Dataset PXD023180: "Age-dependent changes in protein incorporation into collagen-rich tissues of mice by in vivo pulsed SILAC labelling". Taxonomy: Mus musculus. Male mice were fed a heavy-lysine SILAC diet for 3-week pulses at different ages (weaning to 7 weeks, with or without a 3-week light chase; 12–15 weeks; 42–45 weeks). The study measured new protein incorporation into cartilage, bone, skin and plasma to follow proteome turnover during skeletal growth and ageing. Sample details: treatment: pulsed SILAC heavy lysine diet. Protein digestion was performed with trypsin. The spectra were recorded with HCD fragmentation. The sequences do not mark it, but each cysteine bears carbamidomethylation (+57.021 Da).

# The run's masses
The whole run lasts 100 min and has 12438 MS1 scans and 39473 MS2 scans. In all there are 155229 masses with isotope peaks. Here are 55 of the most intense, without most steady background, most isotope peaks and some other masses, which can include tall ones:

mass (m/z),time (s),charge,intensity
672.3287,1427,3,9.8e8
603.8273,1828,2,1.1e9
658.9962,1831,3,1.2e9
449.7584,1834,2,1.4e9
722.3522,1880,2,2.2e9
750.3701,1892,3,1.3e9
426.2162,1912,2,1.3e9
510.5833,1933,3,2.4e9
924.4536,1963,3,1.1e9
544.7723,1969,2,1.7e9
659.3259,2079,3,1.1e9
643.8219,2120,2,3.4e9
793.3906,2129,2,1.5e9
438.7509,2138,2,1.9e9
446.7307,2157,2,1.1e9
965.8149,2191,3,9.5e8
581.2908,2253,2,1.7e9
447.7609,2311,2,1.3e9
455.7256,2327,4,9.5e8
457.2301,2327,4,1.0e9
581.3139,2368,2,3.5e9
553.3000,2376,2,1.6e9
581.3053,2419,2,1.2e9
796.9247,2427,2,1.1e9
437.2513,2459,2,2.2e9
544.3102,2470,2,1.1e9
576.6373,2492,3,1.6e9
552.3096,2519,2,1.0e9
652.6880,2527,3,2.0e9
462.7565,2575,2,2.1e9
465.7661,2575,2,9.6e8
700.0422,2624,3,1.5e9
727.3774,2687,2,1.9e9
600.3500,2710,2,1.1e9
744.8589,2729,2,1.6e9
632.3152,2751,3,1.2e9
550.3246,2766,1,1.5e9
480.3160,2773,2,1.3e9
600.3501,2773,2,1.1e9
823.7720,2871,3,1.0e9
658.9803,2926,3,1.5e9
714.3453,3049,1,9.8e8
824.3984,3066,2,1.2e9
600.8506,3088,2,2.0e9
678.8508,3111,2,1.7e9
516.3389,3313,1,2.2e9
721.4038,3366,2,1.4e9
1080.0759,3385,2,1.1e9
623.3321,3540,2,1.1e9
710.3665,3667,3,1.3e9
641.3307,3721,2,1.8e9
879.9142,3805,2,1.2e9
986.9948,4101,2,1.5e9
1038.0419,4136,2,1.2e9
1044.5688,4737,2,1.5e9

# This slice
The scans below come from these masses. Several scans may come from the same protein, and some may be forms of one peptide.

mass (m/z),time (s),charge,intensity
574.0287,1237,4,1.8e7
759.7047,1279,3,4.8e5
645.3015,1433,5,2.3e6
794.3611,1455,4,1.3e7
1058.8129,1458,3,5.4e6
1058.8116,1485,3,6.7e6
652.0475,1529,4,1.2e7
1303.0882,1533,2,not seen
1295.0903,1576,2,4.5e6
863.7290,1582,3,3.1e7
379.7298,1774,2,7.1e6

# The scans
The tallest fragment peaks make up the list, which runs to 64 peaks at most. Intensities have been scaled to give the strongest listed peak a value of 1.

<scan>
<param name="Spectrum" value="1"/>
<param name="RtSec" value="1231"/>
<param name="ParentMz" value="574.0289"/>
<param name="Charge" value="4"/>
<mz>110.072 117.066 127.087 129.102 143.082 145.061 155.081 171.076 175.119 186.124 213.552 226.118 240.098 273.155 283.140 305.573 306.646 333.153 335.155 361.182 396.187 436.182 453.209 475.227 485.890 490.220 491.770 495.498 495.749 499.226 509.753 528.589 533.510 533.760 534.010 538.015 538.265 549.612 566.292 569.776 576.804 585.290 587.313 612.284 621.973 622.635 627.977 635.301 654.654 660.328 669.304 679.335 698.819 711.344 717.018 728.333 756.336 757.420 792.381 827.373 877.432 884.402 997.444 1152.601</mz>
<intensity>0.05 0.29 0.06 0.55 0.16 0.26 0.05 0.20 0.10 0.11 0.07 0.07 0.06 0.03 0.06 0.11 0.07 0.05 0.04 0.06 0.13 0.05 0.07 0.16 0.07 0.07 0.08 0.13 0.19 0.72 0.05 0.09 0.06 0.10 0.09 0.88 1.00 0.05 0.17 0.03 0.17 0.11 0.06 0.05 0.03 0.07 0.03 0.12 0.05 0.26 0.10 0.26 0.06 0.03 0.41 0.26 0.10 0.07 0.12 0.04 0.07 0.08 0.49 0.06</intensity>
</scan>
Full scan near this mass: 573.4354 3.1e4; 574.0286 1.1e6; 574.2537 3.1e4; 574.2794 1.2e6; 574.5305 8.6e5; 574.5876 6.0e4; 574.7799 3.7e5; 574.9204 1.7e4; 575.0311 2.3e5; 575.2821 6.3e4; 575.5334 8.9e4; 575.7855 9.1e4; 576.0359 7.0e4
Peak assignments: 110.072 is imm(H), 117.066 is a2+, 127.087 is int(GP-CO), 143.082 is int(P(ox)G-CO), 145.061 is b2+, 155.081 is int(GP), 171.076 is int(P(ox)G), 175.119 is y1+, 186.124 is int(KG), 226.118 is int(PQ), 240.098 is b3-H2O+, 273.155 is int(SGK), 283.140 is int(GPQ), 306.646 is y5++, 333.153 is y10+++, 335.155 is y6++, 361.182 is y3+, 396.187 is int(P(ox)GPQ), 453.209 is int(P(ox)GPQG), 475.227 is y4+, 485.890 is y15+++, 490.220 is y10-H2O++, 499.226 is y10++, 509.753 is y21++++, 528.589 is y16+++, 538.015 is y22++++, 538.265 is y22++++ iso1, 566.292 is int(P(ox)GPQGI), 569.776 is p-NH3++++, 585.290 is y18+++, 612.284 is y5+, 627.977 is y19+++, 635.301 is y13++, 660.328 is y20+++, 669.304 is y6+, 679.335 is y21+++, 717.018 is y22+++, 728.333 is y15++, 756.336 is y7+, 792.381 is y16++, 827.373 is y8+, 877.432 is y18++, 884.402 is y9+, 997.444 is y10+
Interpretation: GSP(ox)GPQGIKGESGKP(ox)GASGHNGER
Confidence: more likely than not, 75%
Other contenders: none found

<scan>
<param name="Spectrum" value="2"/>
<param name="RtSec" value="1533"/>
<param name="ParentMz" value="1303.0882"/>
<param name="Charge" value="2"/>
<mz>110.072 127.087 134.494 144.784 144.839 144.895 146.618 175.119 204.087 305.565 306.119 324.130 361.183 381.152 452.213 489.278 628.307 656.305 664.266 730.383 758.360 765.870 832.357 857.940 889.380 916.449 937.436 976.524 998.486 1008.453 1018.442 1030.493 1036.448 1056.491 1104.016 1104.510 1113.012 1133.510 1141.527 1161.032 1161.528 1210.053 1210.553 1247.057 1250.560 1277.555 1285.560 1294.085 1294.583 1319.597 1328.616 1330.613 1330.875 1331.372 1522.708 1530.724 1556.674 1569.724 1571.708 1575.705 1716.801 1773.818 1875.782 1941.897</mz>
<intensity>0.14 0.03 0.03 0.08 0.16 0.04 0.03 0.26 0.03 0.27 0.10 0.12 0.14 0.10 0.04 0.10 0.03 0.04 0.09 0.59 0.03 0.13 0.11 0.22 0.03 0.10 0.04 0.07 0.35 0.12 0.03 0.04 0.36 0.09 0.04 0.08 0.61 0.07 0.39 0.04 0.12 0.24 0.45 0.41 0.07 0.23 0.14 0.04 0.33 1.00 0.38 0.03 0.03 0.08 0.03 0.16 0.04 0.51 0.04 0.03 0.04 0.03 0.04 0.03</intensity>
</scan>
Peak assignments: 110.072 is imm(H), 175.119 is y1+, 306.119 is b3-H2O+, 324.130 is b3+, 361.183 is y3+, 381.152 is b4+, 452.213 is int(P(ox)P(ox)GPA), 489.278 is y4+, 656.305 is y13-NH3++, 664.266 is b7+, 730.383 is y7+, 832.357 is b9+, 889.380 is b10+, 916.449 is y9+, 1008.453 is a11+, 1018.442 is b11-H2O+, 1030.493 is y10+, 1036.448 is b11+, 1056.491 is y22++, 1104.016 is y23-H2O++, 1104.510 is y23-NH3++, 1113.012 is y23++, 1141.527 is y24++, 1210.053 is y25++, 1210.553 is y25++ iso1, 1277.555 is b14+, 1294.085 is p-H2O++, 1294.583 is p-NH3++, 1328.616 is y13+, 1569.724 is y16+, 1716.801 is y17+, 1773.818 is y18+, 1875.782 is b20+, 1941.897 is y20+
Interpretation: GEHGP(ox)P(ox)GPAGFP(ox)GAP(ox)GQNGEP(ox)GAKGER
Confidence: more likely than not, 75%
Other contenders: none found

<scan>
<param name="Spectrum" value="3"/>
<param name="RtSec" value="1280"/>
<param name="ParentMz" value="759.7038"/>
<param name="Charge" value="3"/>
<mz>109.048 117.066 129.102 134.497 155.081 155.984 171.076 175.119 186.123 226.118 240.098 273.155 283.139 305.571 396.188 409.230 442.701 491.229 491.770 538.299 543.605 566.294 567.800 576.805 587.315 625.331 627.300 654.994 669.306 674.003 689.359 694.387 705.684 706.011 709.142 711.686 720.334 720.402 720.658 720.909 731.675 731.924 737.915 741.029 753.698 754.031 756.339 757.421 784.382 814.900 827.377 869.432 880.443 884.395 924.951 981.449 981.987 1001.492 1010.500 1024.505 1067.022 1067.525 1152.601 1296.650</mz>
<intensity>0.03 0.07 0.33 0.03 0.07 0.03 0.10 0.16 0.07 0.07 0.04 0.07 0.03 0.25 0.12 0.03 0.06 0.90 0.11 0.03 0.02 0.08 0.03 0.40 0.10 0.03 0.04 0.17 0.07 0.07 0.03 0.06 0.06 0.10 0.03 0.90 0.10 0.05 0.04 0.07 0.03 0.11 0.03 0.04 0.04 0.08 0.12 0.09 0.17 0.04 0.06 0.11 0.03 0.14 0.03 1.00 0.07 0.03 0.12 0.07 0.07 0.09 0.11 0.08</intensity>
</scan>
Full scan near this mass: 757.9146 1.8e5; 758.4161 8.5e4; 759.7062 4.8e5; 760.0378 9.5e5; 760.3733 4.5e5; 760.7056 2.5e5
Peak assignments: 117.066 is a2+, 155.081 is int(GP), 171.076 is int(P(ox)G), 175.119 is y1+, 186.123 is int(KG), 226.118 is int(PQ), 240.098 is b3-H2O+, 273.155 is int(SGK), 283.139 is int(GPQ), 396.188 is int(P(ox)GPQ), 442.701 is y9++, 491.229 is y10++, 566.294 is int(P(ox)GPQGI), 627.300 is y13++, 669.306 is y6+, 674.003 is y21+++, 711.686 is y22+++, 720.334 is y15++, 753.698 is p-H2O+++, 754.031 is p-NH3+++, 756.339 is y7+, 784.382 is y16++, 827.377 is y8+, 869.432 is y18++, 884.395 is y9+, 924.951 is y19-NH3++, 981.449 is y10+, 981.987 is y20++, 1001.492 is y21-H2O++, 1010.500 is y21++, 1024.505 is b11+, 1067.022 is y22++, 1067.525 is y22++ iso1, 1296.650 is b14+
Interpretation: GSP(ox)GPQGIKGESGKPGASGHNGER
Confidence: highly likely, 90%
Other contenders: none found

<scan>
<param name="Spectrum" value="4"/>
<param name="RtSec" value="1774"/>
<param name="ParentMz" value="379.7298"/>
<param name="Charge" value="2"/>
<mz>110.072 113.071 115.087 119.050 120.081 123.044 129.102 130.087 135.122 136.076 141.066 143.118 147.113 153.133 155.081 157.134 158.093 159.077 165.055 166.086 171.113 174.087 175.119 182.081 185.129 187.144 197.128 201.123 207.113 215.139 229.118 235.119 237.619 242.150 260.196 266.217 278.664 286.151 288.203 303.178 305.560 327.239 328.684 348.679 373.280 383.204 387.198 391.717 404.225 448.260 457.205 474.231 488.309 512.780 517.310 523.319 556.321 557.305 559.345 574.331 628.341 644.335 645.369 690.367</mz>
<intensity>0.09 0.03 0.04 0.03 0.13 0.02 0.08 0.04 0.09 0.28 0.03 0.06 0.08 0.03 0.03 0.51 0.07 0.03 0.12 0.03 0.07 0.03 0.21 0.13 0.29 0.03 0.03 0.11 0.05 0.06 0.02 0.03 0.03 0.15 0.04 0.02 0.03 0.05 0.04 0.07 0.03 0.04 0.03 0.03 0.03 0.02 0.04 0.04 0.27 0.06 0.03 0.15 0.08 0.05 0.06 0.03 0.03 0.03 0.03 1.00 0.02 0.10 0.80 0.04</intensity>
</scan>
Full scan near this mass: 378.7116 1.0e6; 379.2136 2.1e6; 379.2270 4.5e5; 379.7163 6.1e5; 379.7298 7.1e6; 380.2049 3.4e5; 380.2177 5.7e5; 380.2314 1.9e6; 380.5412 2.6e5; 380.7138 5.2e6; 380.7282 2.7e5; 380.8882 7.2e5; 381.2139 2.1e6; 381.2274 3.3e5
Peak assignments: 141.066 is int(TG-H2O), 143.118 is int(GL-CO), 157.134 is a2+, 158.093 is y1-NH3+, 159.077 is int(TG), 171.113 is int(GL), 175.119 is y1+, 185.129 is b2+, 187.144 is int(LT-CO), 197.128 is int(LT-H2O), 215.139 is int(LT), 242.150 is b3+, 278.664 is y6-H2O++, 286.151 is y3-NH3+, 303.178 is y3+, 387.198 is y4-NH3+, 404.225 is y4+, 517.310 is y5+, 556.321 is y6-H2O+, 557.305 is y6-NH3+, 574.331 is y6+, 628.341 is y7-NH3+, 645.369 is y7+
Interpretation: IAGLTGAR
Confidence: almost certain, 99%
Other contenders: none found

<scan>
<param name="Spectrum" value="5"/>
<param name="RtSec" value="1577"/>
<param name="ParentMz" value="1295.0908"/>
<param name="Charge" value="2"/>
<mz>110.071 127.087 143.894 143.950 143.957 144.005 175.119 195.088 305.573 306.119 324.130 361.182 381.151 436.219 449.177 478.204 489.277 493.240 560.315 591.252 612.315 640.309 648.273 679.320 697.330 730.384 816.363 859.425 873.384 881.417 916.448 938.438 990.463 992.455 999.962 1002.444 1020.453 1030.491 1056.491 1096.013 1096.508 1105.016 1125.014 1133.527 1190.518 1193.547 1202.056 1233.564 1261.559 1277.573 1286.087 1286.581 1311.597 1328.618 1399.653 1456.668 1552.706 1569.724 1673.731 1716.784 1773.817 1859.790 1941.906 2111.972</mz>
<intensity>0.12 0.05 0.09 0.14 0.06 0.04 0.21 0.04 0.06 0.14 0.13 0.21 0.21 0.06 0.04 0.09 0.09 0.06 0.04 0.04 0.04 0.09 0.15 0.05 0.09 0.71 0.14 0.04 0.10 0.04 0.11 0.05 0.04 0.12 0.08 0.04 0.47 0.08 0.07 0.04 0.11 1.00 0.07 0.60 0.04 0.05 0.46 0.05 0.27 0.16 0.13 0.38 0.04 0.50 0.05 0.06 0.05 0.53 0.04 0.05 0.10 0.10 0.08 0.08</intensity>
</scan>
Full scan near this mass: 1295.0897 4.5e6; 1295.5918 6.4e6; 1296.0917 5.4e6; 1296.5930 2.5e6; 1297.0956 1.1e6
Peak assignments: 110.071 is imm(H), 175.119 is y1+, 195.088 is int(HG), 306.119 is b3-H2O+, 324.130 is b3+, 361.182 is y3+, 381.151 is b4+, 436.219 is int(PP(ox)GPA), 478.204 is b5+, 489.277 is y4+, 493.240 is int(PP(ox)GPAG), 560.315 is y5+, 591.252 is b6+, 648.273 is b7+, 730.384 is y7+, 816.363 is b9+, 859.425 is y8+, 873.384 is b10+, 916.448 is y9+, 992.455 is a11+, 999.962 is y21++, 1002.444 is b11-H2O+, 1020.453 is b11+, 1030.491 is y10+, 1056.491 is y22++, 1096.013 is y23-H2O++, 1096.508 is y23-NH3++, 1105.016 is y23++, 1125.014 is y24-NH3++, 1133.527 is y24++, 1190.518 is b13+, 1193.547 is y25-NH3++, 1202.056 is y25++, 1233.564 is a14+, 1261.559 is b14+, 1286.087 is p-H2O++, 1286.581 is p-NH3++, 1311.597 is y13-NH3+, 1328.618 is y13+, 1399.653 is y14+, 1456.668 is y15+, 1552.706 is y16-NH3+, 1569.724 is y16+, 1673.731 is b18+, 1716.784 is y17+, 1773.817 is y18+, 1859.790 is b20+, 1941.906 is y20+, 2111.972 is y22+
Interpretation: GEHGPP(ox)GPAGFP(ox)GAP(ox)GQNGEP(ox)GAKGER
Confidence: more likely than not, 75%
Other contenders: none found

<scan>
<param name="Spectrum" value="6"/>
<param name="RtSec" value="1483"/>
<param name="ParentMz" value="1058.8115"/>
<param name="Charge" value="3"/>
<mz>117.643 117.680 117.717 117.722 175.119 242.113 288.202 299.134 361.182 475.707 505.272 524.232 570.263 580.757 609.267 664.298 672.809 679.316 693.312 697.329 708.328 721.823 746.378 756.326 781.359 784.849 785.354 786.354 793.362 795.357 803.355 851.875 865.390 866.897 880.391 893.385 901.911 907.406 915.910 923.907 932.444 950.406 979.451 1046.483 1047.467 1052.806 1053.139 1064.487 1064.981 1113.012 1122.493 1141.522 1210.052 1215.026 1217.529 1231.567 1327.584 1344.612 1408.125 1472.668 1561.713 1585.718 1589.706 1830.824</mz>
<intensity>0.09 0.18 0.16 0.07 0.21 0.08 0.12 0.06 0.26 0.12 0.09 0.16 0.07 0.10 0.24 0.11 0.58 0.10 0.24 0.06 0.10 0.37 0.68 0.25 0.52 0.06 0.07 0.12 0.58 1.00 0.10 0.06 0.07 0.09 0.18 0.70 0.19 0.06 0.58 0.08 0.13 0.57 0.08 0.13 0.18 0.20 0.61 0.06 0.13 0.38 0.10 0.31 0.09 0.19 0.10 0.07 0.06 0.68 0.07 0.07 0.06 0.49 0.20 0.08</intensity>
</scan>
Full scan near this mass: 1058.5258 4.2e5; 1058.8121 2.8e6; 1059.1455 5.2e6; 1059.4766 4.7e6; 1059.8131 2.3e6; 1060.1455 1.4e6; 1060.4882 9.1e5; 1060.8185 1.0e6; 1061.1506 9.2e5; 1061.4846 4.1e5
Peak assignments: none made
Interpretation: not identified

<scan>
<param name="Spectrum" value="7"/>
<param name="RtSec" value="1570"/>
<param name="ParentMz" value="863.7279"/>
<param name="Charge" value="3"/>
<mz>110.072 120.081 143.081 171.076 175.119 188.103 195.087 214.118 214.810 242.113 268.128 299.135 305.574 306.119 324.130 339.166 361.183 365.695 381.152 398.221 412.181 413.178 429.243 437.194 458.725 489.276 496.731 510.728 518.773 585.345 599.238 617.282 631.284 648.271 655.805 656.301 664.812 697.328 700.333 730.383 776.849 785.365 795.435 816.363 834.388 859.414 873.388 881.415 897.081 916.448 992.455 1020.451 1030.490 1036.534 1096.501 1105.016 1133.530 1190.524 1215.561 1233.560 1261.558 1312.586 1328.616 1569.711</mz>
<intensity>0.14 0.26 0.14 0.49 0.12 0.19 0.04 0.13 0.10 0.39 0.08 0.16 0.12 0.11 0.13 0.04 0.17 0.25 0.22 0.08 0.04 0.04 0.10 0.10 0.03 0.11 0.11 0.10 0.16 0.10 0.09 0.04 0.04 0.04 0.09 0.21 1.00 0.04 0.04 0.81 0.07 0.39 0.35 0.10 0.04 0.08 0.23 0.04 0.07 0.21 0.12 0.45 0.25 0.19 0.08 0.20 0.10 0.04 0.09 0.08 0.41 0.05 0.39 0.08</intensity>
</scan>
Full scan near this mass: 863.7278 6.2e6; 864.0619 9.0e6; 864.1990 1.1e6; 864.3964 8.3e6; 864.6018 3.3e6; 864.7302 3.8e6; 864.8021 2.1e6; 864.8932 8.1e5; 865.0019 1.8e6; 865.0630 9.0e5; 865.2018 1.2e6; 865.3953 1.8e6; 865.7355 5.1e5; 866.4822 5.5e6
Peak assignments: 110.072 is imm(H), 120.081 is imm(F), 143.081 is int(P(ox)G-CO), 171.076 is int(P(ox)G), 175.119 is y1+, 195.087 is int(HG), 242.113 is int(P(ox)GA), 268.128 is int(GPP(ox)), 299.135 is int(P(ox)GQ), 306.119 is b3-H2O+, 324.130 is b3+, 339.166 is int(P(ox)GPA), 361.183 is y3+, 365.695 is y7++, 381.152 is b4+, 412.181 is int(P(ox)GAP(ox)G), 413.178 is int(P(ox)GQN), 437.194 is b10++, 458.725 is y9++, 489.276 is y4+, 510.728 is b11++, 599.238 is int(P(ox)GQNGE), 631.284 is b14++, 648.271 is b7+, 655.805 is y13-H2O++, 656.301 is y13-NH3++, 664.812 is y13++, 700.333 is y14++, 730.383 is y7+, 776.849 is y16-NH3++, 785.365 is y16++, 816.363 is b9+, 873.388 is b10+, 916.448 is y9+, 992.455 is a11+, 1020.451 is b11+, 1030.490 is y10+, 1096.501 is y23-NH3++, 1105.016 is y23++, 1133.530 is y24++, 1190.524 is b13+, 1215.561 is y12+, 1233.560 is a14+, 1261.558 is b14+, 1328.616 is y13+, 1569.711 is y16+
Interpretation: GEHGPP(ox)GPAGFP(ox)GAP(ox)GQNGEP(ox)GAKGER
Confidence: more likely than not, 70%
Other contenders: none found

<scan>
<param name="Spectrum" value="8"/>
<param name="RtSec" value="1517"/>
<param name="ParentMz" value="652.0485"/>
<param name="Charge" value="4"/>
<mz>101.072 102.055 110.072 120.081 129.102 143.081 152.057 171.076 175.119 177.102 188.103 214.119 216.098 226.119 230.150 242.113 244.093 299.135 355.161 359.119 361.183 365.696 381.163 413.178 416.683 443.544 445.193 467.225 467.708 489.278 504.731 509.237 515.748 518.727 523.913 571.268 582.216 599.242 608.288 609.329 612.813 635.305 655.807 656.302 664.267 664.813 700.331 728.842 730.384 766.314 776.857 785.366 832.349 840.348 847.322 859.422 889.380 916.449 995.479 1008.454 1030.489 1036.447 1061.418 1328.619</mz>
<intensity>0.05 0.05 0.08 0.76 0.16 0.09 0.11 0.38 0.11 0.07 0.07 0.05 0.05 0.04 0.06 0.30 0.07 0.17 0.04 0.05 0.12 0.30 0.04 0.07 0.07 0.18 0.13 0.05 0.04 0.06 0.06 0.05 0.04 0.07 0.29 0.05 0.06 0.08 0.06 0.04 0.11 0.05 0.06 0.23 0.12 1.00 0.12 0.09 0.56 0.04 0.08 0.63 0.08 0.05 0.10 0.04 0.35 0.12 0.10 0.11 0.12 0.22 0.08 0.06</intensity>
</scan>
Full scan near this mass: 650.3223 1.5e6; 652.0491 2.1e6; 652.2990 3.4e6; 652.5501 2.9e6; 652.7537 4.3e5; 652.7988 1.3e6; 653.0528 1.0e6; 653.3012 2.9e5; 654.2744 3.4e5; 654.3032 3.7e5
Peak assignments: 101.072 is imm(Q), 102.055 is imm(E), 110.072 is imm(H), 120.081 is imm(F), 143.081 is int(GP(ox)-CO), 171.076 is int(GP(ox)), 175.119 is y1+, 226.119 is int(GPA), 242.113 is int(P(ox)GA), 299.135 is int(P(ox)GQ), 355.161 is int(P(ox)GAP(ox)), 361.183 is y3+, 365.696 is y7++, 381.163 is b8++, 413.178 is int(P(ox)GQN), 416.683 is b9++, 443.544 is y13+++, 445.193 is b10++, 467.225 is y14+++, 489.278 is y4+, 509.237 is int(P(ox)P(ox)GPAG), 515.748 is y10++, 518.727 is b11++, 523.913 is y16+++, 571.268 is y11-NH3++, 599.242 is int(P(ox)GQNGE), 608.288 is y12++, 655.807 is y13-H2O++, 656.302 is y13-NH3++, 664.267 is b7+, 664.813 is y13++, 700.331 is y14++, 728.842 is y15++, 730.384 is y7+, 776.857 is y16-NH3++, 785.366 is y16++, 859.422 is y8+, 889.380 is b10+, 916.449 is y9+, 1008.454 is a11+, 1030.489 is y10+, 1036.447 is b11+, 1328.619 is y13+
Interpretation: GEHGP(ox)P(ox)GPAGFP(ox)GAP(ox)GQNGEP(ox)GAKGER
Confidence: about even, 60%
Other contenders: none found

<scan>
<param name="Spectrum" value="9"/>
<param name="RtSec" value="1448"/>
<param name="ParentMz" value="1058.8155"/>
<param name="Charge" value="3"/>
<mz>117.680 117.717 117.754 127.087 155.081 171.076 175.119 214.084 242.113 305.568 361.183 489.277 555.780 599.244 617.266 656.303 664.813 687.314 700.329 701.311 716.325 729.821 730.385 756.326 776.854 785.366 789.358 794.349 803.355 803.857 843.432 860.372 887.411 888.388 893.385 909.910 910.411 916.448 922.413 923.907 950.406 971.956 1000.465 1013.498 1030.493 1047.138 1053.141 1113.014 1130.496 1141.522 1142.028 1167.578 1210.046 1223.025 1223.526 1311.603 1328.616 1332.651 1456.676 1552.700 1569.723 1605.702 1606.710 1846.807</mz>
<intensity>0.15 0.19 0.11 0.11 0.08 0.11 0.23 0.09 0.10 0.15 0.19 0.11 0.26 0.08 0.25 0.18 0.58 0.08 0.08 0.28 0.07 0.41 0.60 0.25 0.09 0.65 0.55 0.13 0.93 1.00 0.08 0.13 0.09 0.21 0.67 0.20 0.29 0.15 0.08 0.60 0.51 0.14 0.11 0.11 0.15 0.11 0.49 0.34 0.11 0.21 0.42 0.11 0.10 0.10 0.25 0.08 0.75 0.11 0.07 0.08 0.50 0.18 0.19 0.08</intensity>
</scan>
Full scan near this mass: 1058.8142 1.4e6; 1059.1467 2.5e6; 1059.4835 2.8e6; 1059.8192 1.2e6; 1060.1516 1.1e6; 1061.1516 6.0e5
Peak assignments: 127.087 is int(GP-CO), 155.081 is int(GP), 171.076 is int(GP(ox)), 175.119 is y1+, 242.113 is int(P(ox)GA), 361.183 is y3+, 489.277 is y4+, 599.244 is int(P(ox)GQNGE), 617.266 is b13++, 656.303 is y13-NH3++, 664.813 is y13++, 700.329 is y14++, 701.311 is b15++, 729.821 is b16++, 730.385 is y7+, 756.326 is b8+, 776.854 is y16-NH3++, 785.366 is y16++, 794.349 is b17-H2O++, 803.355 is b17++, 803.857 is b17++ iso1, 887.411 is y18++, 888.388 is b19++, 893.385 is b9+, 916.448 is y9+, 922.413 is a10+, 923.907 is b20++, 950.406 is b10+, 1030.493 is y10+, 1053.141 is p-NH3+++, 1113.014 is y23++, 1141.522 is y24++, 1142.028 is y24++ iso1, 1210.046 is y25++, 1223.025 is b26++, 1223.526 is b26++ iso1, 1328.616 is y13+, 1456.676 is y15+, 1552.700 is y16-NH3+, 1569.723 is y16+, 1605.702 is b17+, 1606.710 is b17+ iso1, 1846.807 is b20+
Interpretation: GGP(ox)GERGEHGP(ox)P(ox)GPAGFP(ox)GAP(ox)GQNGEP(ox)GAKGER
Confidence: about even, 60%
Other contenders: none found

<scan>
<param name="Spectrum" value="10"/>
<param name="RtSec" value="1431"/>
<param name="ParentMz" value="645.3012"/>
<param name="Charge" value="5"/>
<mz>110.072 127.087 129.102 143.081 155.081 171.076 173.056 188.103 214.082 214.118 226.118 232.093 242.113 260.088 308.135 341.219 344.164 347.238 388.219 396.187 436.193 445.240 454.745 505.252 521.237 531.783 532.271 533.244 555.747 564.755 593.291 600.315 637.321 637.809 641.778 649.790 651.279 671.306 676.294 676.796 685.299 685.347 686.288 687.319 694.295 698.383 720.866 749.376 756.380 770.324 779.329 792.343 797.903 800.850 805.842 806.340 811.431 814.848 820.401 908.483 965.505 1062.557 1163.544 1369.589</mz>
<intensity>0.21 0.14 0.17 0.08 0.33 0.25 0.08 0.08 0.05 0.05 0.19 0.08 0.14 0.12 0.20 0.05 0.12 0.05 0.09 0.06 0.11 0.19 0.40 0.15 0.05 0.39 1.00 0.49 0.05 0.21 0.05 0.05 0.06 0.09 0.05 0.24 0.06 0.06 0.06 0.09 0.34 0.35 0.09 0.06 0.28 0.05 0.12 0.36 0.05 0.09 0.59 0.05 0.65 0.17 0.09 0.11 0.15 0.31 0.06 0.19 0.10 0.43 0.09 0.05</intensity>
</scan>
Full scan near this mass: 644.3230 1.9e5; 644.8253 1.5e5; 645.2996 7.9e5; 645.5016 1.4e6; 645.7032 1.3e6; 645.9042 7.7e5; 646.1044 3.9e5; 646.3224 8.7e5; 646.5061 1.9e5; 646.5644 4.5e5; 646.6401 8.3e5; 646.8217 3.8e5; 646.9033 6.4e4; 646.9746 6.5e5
Peak assignments: 110.072 is imm(H), 127.087 is int(PG-CO), 129.102 is y1-H2O+, 143.081 is int(P(ox)G-CO), 155.081 is int(PG), 171.076 is int(P(ox)G), 173.056 is b2+, 214.118 is y5-H2O++, 226.118 is int(GAP), 232.093 is a3+, 242.113 is int(P(ox)GA), 260.088 is b3+, 308.135 is int(P(ox)GH), 388.219 is y4+, 396.187 is int(P(ox)GAPG), 445.240 is y5+, 454.745 is y10++, 531.783 is y12++, 532.271 is y18+++, 533.244 is int(PGAP(ox)GH), 600.315 is y13++, 641.778 is b14-H2O++, 685.347 is y15++, 694.295 is b15++, 698.383 is y8+, 720.866 is y16++, 749.376 is y17++, 770.324 is b17-H2O++, 779.329 is b17++, 797.903 is y18++, 805.842 is b18-H2O++, 806.340 is b18-NH3++, 811.431 is y9+, 814.848 is b18++, 908.483 is y10+, 965.505 is y11+, 1062.557 is y12+
Interpretation: DGSP(ox)GGKGDRGENGSP(ox)GAPGAP(ox)GHPGPP(ox)GPVGPSGK
Confidence: less likely, 30%
Other contenders: none found

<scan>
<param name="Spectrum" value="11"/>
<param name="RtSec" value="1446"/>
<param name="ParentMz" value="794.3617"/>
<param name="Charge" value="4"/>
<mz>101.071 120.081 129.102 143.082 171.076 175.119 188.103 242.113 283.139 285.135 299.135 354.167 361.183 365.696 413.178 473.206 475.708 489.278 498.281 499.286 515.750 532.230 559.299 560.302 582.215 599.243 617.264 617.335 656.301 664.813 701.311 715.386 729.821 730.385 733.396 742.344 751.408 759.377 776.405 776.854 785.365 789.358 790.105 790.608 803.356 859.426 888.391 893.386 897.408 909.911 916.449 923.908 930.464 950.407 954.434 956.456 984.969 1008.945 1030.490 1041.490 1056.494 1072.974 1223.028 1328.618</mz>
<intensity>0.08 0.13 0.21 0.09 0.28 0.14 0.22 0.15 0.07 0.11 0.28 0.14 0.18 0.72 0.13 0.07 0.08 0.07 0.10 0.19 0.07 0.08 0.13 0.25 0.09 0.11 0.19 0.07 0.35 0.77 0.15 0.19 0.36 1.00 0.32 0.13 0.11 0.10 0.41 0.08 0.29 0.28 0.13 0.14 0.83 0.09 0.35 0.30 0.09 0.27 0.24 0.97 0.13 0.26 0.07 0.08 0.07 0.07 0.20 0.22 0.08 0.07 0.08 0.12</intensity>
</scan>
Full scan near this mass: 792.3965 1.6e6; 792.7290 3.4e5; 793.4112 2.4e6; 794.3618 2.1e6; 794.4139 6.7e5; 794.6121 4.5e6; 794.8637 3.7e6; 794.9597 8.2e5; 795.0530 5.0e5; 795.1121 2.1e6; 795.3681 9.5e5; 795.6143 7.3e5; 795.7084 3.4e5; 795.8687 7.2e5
Peak assignments: 101.071 is imm(Q), 120.081 is imm(F), 143.082 is int(GP(ox)-CO), 171.076 is int(GP(ox)), 175.119 is y1+, 242.113 is int(P(ox)GA), 283.139 is int(GPAG), 299.135 is int(P(ox)GQ), 361.183 is y3+, 365.696 is y7++, 413.178 is int(P(ox)GQN), 475.708 is b10++, 489.278 is y4+, 515.750 is y10++, 532.230 is b11++, 599.243 is int(P(ox)GQNGE), 617.264 is b13++, 617.335 is y6+, 656.301 is y13-NH3++, 664.813 is y13++, 701.311 is b15++, 729.821 is b16++, 730.385 is y7+, 742.344 is y23+++, 776.854 is y16-NH3++, 785.365 is y16++, 790.105 is p-NH3++++, 803.356 is b17++, 859.426 is y8+, 888.391 is b19++, 893.386 is b9+, 916.449 is y9+, 923.908 is b20++, 950.407 is b10+, 1008.945 is b22++, 1030.490 is y10+, 1056.494 is y22++, 1072.974 is b23++, 1223.028 is b26++, 1328.618 is y13+
Interpretation: GGP(ox)GERGEHGP(ox)P(ox)GPAGFP(ox)GAP(ox)GQNGEP(ox)GAKGER
Confidence: more likely than not, 65%
Other contenders: none found

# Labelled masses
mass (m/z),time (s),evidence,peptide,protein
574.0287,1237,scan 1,GSP(ox)GPQGIKGESGKP(ox)GASGHNGER (uncertain),"Col3a1, if the peptide is right"
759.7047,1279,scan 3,GSP(ox)GPQGIKGESGKPGASGHNGER,Col3a1
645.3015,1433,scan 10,DGSP(ox)GGKGDRGENGSP(ox)GAPGAP(ox)GHPGPP(ox)GPVGPSGK (only a guess),"Col3a1, if the peptide is right"
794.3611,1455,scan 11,GGP(ox)GERGEHGP(ox)P(ox)GPAGFP(ox)GAP(ox)GQNGEP(ox)GAKGER (uncertain),"Col3a1, if the peptide is right"
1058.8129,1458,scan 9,GGP(ox)GERGEHGP(ox)P(ox)GPAGFP(ox)GAP(ox)GQNGEP(ox)GAKGER (uncertain),"Col3a1, if the peptide is right"
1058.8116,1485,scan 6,no label,-
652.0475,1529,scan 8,GEHGP(ox)P(ox)GPAGFP(ox)GAP(ox)GQNGEP(ox)GAKGER (uncertain),"Col3a1, if the peptide is right"
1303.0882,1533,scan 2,GEHGP(ox)P(ox)GPAGFP(ox)GAP(ox)GQNGEP(ox)GAKGER (uncertain),"Col3a1, if the peptide is right"
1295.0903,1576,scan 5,GEHGPP(ox)GPAGFP(ox)GAP(ox)GQNGEP(ox)GAKGER (uncertain),"Col3a1, if the peptide is right"
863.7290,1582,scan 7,GEHGPP(ox)GPAGFP(ox)GAP(ox)GQNGEP(ox)GAKGER (uncertain),"Col3a1, if the peptide is right"
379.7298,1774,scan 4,IAGLTGAR,Col3a1

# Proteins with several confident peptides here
- Scans 3 and 4: 2 peptides of Collagen alpha-1(III) chain (Col3a1, P08121). These scans cover residues 948-955 and 968-991 of its 1464 residues. Scans 1, 2, 5, 7, 8, 9, 10 and 11 may belong here too.